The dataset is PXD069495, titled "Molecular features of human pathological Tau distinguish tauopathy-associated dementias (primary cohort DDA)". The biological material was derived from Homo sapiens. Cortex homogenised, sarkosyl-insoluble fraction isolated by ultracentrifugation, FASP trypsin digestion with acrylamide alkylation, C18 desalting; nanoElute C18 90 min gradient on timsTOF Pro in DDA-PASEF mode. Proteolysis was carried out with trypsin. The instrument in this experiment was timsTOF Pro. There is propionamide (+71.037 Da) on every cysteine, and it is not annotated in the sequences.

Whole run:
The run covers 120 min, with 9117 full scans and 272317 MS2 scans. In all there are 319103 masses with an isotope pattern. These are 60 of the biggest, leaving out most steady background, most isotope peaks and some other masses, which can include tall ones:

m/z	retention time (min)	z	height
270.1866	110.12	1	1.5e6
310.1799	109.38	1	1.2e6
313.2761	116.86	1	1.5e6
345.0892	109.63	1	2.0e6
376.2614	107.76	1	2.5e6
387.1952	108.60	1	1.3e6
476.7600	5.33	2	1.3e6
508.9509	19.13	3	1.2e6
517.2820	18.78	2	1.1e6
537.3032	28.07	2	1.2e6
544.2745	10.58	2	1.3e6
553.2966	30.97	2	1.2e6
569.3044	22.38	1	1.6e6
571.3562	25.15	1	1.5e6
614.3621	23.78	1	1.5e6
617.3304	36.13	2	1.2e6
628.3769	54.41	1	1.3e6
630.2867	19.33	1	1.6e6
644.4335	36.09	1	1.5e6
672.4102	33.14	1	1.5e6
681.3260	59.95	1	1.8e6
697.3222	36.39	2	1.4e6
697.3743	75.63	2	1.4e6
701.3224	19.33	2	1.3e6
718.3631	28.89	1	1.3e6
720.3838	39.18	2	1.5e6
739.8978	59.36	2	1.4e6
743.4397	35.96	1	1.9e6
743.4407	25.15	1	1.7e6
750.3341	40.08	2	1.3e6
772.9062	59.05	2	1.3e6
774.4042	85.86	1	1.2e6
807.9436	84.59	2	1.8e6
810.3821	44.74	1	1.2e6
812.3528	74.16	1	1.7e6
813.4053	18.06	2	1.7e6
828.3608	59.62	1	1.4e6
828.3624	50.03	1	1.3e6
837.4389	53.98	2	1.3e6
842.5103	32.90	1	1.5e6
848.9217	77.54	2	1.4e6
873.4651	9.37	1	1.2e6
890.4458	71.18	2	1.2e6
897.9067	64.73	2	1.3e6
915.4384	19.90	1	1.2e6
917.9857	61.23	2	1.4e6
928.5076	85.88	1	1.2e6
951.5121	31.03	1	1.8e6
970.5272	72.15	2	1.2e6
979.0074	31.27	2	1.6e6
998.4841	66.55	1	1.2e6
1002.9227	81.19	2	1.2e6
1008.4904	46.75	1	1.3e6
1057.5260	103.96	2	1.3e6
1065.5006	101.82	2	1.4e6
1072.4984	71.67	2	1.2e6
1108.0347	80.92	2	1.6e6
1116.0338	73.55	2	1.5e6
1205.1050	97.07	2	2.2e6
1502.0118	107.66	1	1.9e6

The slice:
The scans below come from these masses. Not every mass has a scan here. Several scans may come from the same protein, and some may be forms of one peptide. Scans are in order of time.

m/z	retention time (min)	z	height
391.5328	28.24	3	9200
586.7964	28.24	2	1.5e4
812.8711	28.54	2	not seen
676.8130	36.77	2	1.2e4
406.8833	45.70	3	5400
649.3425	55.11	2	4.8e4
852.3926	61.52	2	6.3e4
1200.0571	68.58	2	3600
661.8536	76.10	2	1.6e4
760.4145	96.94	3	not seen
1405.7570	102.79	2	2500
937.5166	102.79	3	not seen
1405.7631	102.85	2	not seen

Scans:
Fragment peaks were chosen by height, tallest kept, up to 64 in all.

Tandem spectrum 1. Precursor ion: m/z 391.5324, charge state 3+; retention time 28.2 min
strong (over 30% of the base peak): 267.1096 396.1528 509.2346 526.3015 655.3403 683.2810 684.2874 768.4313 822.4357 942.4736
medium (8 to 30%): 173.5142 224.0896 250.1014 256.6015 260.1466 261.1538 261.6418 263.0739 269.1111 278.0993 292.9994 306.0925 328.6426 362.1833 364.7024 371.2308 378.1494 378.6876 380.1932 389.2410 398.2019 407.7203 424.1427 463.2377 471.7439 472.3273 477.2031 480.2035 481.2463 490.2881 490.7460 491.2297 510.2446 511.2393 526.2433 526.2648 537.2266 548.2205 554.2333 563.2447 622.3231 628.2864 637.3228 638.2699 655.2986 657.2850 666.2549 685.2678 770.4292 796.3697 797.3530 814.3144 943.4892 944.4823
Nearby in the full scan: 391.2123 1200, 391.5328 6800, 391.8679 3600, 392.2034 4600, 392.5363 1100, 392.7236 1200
Top candidate: VMCIEHEIK
Confidence: very high
Annotated peaks: 362.1833 (internal IEH-H2O), 371.2308 (y3-H2O+), 380.1932 (internal IEH), 389.2410 (y3+), 396.1528 (internal EHE), 471.7439 (y7++), 509.2346 (internal IEHE), 526.3015 (y4+), 548.2205 (internal MCIE), 637.3228 (y5-H2O+), 655.3403 (y5+), 768.4313 (y6+), 942.4736 (y7+)

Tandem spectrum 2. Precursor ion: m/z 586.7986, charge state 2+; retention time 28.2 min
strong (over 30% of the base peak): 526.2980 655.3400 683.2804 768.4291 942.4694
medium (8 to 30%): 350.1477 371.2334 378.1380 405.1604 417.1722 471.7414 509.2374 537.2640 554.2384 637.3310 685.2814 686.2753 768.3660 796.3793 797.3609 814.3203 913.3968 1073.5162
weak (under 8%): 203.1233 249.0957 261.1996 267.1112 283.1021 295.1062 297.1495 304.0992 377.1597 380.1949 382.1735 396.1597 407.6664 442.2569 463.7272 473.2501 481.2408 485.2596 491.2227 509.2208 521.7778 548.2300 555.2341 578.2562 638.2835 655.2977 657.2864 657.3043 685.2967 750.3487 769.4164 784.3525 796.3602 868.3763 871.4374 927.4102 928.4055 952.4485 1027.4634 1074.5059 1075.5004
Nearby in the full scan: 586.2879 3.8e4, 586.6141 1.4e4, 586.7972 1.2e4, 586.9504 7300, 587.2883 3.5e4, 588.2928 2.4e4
The same neutral mass as scan 1, at another charge and at about the same time. The peaks in common include that scan's y4+, y5+, y6+, y7+ and y7++.
Top candidate: VMCIEHEIK
Confidence: very high
Annotated peaks: 203.1233 (a2+), 267.1112 (internal EH), 371.2334 (y3-H2O+), 380.1949 (internal IEH), 405.1604 (b3+), 471.7414 (y7++), 509.2374 (internal IEHE), 526.2980 (y4+), 537.2640 (y8++), 554.2384 (internal CIEH), 637.3310 (y5-H2O+), 655.3400 (y5+), 768.4291 (y6+), 784.3525 (b6+), 913.3968 (b7+), 942.4694 (y7+), 1073.5162 (y8+)

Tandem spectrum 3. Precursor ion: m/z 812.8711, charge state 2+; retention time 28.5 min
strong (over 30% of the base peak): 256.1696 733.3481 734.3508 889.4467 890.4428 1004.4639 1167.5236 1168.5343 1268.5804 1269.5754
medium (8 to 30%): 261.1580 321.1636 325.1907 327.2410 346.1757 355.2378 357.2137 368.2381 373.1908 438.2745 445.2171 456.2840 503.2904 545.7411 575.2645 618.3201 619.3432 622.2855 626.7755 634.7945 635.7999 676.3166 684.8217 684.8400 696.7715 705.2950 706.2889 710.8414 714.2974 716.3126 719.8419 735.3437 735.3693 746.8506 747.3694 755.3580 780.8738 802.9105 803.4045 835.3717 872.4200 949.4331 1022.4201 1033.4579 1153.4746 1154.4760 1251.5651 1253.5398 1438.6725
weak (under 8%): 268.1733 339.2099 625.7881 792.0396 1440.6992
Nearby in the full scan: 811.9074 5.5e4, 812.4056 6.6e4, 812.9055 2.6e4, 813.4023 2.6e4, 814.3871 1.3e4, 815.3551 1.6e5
Top candidate: VVCVGM[Oxidation]NYVDHCK
Confidence: high
Annotated peaks: 321.1636 (y2+), 373.1908 (b3+), 626.7755 (y10++), 676.3166 (b6+), 705.2950 (y11-NH3++), 780.8738 (p-CH4SO++), 835.3717 (y6+), 949.4331 (y7+), 1153.4746 (y9+), 1154.4760 (y9+ isotope), 1167.5236 (b10+)

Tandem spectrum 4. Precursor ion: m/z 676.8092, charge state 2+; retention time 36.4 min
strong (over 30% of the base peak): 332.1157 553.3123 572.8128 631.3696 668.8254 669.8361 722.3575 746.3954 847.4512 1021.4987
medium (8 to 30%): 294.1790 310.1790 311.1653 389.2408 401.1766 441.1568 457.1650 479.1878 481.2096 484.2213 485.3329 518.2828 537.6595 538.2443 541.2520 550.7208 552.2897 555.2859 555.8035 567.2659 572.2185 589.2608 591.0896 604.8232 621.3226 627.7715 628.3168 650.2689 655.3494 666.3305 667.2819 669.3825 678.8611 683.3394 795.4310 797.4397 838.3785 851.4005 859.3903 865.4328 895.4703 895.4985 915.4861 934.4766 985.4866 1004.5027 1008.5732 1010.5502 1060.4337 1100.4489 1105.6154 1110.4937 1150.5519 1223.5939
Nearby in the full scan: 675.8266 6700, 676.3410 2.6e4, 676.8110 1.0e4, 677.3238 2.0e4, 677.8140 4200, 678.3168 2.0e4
Top candidate: SDESSTDLEELK
Confidence: very high
Annotated peaks: 389.2408 (y3+), 518.2828 (y4+), 567.2659 (y10-NH3++), 631.3696 (y5+), 746.3954 (y6+), 847.4512 (y7+), 934.4766 (y8+), 1150.5519 (y10+)

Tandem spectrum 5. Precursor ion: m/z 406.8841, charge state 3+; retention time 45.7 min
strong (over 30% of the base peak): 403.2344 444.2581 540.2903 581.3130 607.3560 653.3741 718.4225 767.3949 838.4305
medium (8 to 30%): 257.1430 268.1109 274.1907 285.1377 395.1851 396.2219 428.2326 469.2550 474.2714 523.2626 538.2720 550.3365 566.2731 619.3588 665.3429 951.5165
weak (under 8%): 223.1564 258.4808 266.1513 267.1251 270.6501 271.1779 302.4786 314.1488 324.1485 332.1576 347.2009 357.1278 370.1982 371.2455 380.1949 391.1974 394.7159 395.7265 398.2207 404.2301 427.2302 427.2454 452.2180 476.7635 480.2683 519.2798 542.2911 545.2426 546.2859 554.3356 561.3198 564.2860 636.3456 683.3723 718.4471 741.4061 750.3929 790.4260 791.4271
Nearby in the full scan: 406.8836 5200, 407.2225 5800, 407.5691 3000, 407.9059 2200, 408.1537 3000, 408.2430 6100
Top candidate: [Gln->pyro-Glu]-QGIFHIHEVR
Confidence: very high
Annotated peaks: 270.6501 (y4++), 274.1907 (y2+), 380.1949 (internal IHE), 395.7265 (y6++), 398.2207 (internal IFH), 403.2344 (y3+), 469.2550 (y7++), 523.2626 (y4-NH3+), 540.2903 (y4+), 566.2731 (b5+), 636.3456 (y5-NH3+), 653.3741 (y5+), 790.4260 (y6+)
Looks chimeric with: VGIIAWHPTAR (3+, m/z 407.57): 444.2581 (y4+), 581.3130 (y5+), 767.3949 (y6+), 838.4305 (y7+), 951.5165 (y8+)

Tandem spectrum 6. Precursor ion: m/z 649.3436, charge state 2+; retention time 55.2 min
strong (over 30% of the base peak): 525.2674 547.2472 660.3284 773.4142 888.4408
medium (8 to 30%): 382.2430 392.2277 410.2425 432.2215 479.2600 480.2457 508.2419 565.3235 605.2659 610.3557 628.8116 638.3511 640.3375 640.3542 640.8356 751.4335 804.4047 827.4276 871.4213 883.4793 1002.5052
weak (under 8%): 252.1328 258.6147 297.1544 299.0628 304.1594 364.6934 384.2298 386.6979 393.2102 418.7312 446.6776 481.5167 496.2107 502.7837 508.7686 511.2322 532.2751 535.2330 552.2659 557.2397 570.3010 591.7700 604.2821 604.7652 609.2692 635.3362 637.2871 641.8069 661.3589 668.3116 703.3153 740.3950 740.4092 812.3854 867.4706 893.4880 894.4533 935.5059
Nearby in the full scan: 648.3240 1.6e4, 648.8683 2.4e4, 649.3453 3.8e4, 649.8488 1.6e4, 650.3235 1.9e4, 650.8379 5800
Top candidate: AQLPDLLS[Formyl]EQR
Confidence: moderate
Other possibilities: AQPLDLLS[Formyl]EQR - very low
The order of two neighbouring residues is in doubt.
Annotated peaks (top candidate): 382.2430 (a4+), 392.2277 (b4-H2O+), 393.2102 (b4-NH3+), 410.2425 (b4+), 432.2215 (y3+), 508.2419 (b5-NH3+), 525.2674 (b5+), 547.2472 (y4+), 610.3557 (a6+), 638.3511 (b6+), 640.3375 (p-H2O++), 640.8356 (p-NH3++), 660.3284 (y5+), 751.4335 (b7+), 773.4142 (y6+), 871.4213 (y7-NH3+), 888.4408 (y7+)

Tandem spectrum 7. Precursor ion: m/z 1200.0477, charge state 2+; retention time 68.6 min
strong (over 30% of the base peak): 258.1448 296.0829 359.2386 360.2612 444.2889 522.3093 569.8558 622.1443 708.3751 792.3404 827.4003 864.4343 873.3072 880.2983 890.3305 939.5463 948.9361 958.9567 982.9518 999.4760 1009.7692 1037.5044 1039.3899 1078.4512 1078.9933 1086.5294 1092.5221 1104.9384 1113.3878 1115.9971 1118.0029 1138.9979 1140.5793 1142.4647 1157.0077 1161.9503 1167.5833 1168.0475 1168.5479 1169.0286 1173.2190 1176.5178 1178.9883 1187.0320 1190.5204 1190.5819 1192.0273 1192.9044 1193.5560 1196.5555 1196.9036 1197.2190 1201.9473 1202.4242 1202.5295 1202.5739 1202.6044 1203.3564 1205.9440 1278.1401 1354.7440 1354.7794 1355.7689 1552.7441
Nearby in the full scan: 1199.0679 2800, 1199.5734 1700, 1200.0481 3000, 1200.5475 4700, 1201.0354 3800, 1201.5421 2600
Top candidate: [Gln->pyro-Glu]-QM[Oxidation]AYENLNDKDQELGEYLAR
Confidence: low
Annotated peaks: 359.2386 (y3+), 522.3093 (y4+), 708.3751 (y6+), 1168.0475 (p-CH4SO++), 1168.5479 (p-CH4SO++ isotope), 1193.5560 (y10+)

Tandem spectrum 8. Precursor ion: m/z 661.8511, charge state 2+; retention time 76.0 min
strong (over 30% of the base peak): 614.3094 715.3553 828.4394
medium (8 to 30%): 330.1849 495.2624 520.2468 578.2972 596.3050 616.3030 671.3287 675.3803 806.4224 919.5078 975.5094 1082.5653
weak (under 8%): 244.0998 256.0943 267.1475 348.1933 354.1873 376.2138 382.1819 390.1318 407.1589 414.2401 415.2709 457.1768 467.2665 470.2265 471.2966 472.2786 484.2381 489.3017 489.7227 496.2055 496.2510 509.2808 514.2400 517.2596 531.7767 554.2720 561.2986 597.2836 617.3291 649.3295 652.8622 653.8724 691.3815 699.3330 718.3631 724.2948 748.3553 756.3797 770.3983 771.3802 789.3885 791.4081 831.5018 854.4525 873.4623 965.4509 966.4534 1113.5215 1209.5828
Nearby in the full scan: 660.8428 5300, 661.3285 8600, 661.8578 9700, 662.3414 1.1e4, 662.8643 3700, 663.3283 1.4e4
Top candidate: LSFFLTPPCAR
Confidence: very high
Annotated peaks: 330.1849 (b3-H2O+), 348.1933 (b3+), 467.2665 (a4+), 495.2624 (b4+), 509.2808 (internal FFLT), 517.2596 (y4+), 596.3050 (y10-H2O++), 597.2836 (y5-NH3+), 614.3094 (y5+), 691.3815 (b6-H2O+), 715.3553 (y6+), 828.4394 (y7+), 975.5094 (y8+)

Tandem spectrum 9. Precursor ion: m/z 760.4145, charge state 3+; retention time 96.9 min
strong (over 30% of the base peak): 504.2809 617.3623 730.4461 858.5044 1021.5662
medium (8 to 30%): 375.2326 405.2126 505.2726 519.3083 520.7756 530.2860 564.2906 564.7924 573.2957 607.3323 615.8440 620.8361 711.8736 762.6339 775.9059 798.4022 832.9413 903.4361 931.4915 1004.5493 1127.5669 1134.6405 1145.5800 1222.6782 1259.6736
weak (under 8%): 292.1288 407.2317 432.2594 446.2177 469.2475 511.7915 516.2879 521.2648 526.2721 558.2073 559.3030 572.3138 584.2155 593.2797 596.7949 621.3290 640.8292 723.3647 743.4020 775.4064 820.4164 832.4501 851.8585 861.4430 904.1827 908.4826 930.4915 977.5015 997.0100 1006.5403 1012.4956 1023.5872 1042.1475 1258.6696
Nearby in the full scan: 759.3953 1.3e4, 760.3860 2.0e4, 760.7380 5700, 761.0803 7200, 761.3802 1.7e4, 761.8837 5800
Top candidate: LFEKPLDSQSIYQLIEISR
Confidence: very high
Annotated peaks: 292.1288 (internal YQ), 375.2326 (y3+), 405.2126 (internal FEK), 504.2809 (y4+), 520.7756 (b9-H2O++), 521.2648 (b9-NH3++), 564.2906 (b10-H2O++), 564.7924 (b10-H2O++ isotope), 573.2957 (b10++), 617.3623 (y5+), 620.8361 (b11-H2O++), 621.3290 (b11-NH3++), 730.4461 (y6+), 775.4064 (b13++), 775.9059 (b13++ isotope), 832.9413 (y14++), 858.5044 (y7+), 930.4915 (b8+), 1004.5493 (y8-NH3+), 1021.5662 (y8+), 1127.5669 (b10-H2O+), 1134.6405 (y9+), 1145.5800 (b10+), 1258.6696 (b11+), 1259.6736 (b11+ isotope)

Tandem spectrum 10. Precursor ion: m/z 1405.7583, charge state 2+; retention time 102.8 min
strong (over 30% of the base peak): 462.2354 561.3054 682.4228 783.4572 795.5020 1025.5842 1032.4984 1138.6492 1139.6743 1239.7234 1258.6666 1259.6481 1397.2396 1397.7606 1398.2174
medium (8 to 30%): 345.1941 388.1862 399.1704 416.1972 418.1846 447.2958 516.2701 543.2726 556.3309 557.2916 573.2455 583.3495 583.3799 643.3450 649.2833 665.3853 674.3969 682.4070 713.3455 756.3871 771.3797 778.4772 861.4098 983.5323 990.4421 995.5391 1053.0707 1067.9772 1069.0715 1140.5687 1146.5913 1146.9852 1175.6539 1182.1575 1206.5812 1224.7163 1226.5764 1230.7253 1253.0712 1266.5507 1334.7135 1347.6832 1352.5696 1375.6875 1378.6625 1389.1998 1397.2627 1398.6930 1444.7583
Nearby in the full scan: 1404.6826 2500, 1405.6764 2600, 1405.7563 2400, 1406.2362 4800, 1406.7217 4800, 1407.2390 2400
Top candidate: IIELLNVTELTQNALINDELVEWK
Confidence: high
Annotated peaks: 462.2354 (y3+), 561.3054 (y4+), 674.3969 (y5+), 778.4772 (b7-NH3+), 795.5020 (b7+), 1025.5842 (b9+), 1032.4984 (y8+), 1239.7234 (b11+), 1258.6666 (y10+), 1397.2396 (p-NH3++)

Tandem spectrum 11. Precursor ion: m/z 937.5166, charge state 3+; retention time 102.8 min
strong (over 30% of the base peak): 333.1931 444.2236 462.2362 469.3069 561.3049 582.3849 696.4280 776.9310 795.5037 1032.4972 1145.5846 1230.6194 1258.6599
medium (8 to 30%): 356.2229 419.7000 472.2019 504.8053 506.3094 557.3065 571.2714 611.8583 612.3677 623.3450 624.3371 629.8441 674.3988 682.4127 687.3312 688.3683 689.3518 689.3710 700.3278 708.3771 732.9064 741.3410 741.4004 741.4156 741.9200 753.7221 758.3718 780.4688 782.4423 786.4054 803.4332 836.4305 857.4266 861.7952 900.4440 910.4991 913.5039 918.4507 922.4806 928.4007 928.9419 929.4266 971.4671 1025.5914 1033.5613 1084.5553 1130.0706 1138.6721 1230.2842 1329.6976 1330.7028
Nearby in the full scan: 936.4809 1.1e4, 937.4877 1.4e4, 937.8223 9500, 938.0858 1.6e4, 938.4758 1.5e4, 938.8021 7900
The same neutral mass as scan 10, in a different charge state and at about the same time. Shared peaks include scan 10's b7+, b9+, y3+, y4+, y5+, y8+ and y10+.
Top candidate: IIELLNVTELTQNALINDELVEWK
Confidence: very high
Annotated peaks: 333.1931 (y2+), 356.2229 (b3+), 444.2236 (y3-H2O+), 462.2362 (y3+), 469.3069 (b4+), 472.2019 (internal INDE), 561.3049 (y4+), 582.3849 (b5+), 629.8441 (y10++), 674.3988 (y5+), 696.4280 (b6+), 786.4054 (y13++), 795.5037 (b7+), 803.4332 (y6+), 900.4440 (y7-H2O+), 918.4507 (y7+), 1025.5914 (b9+), 1032.4972 (y8+), 1138.6721 (b10+), 1145.5846 (y9+), 1258.6599 (y10+), 1329.6976 (y11+)

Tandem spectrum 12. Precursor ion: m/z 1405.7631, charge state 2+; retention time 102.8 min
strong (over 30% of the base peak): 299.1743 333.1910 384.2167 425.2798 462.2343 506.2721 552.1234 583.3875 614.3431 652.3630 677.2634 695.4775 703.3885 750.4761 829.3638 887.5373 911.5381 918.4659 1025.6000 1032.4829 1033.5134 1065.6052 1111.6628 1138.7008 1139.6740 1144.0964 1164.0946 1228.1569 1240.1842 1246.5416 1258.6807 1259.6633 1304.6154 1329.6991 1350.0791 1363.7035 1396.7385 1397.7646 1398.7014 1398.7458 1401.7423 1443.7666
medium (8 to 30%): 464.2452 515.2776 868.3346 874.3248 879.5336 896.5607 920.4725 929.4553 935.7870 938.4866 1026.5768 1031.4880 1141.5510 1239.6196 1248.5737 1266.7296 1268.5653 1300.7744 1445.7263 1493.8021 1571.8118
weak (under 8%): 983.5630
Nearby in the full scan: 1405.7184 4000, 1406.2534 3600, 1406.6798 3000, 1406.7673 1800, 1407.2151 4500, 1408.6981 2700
The same precursor as scan 10 and at about the same time. Recurring here: scan 10's b9+, y3+, y8+ and y10+.
Top candidate: IIELLNVTELTQNALINDELVEWK
Confidence: high
Annotated peaks: 299.1743 (internal NAL), 333.1910 (y2+), 462.2343 (y3+), 879.5336 (b8-NH3+), 896.5607 (b8+), 918.4659 (y7+), 1025.6000 (b9+), 1032.4829 (y8+), 1228.1569 (y21++), 1258.6807 (y10+), 1329.6991 (y11+), 1396.7385 (p-H2O++), 1443.7666 (y12+), 1571.8118 (y13+)

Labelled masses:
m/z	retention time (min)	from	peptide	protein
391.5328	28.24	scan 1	VMCIEHEIK	STAT1
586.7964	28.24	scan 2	VMCIEHEIK	STAT1
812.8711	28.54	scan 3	VVCVGM[Oxidation]NYVDHCK	FAHD2B (or a close relative)
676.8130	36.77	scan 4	SDESSTDLEELK	SPIRE1
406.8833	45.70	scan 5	[Gln->pyro-Glu]-QGIFHIHEVR	ACOT9
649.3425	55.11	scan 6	AQLPDLLS[Formyl]EQR (uncertain)	RABEP2, if the peptide is right
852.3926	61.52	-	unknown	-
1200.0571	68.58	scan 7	[Gln->pyro-Glu]-QM[Oxidation]AYENLNDKDQELGEYLAR (uncertain)	SCG2, if the peptide is right
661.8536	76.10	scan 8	LSFFLTPPCAR	STAT1
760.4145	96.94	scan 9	LFEKPLDSQSIYQLIEISR	SCG2
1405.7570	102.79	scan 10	IIELLNVTELTQNALINDELVEWK	STAT1
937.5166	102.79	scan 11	IIELLNVTELTQNALINDELVEWK	STAT1
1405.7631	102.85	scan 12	IIELLNVTELTQNALINDELVEWK	STAT1

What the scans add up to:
- Scans 1, 2, 8, 10, 11 and 12: 3 peptides of Signal transducer and activator of transcription 1-alpha/beta (STAT1, P42224). These scans cover residues 153-161, 217-240 and 484-494 of its 750 residues.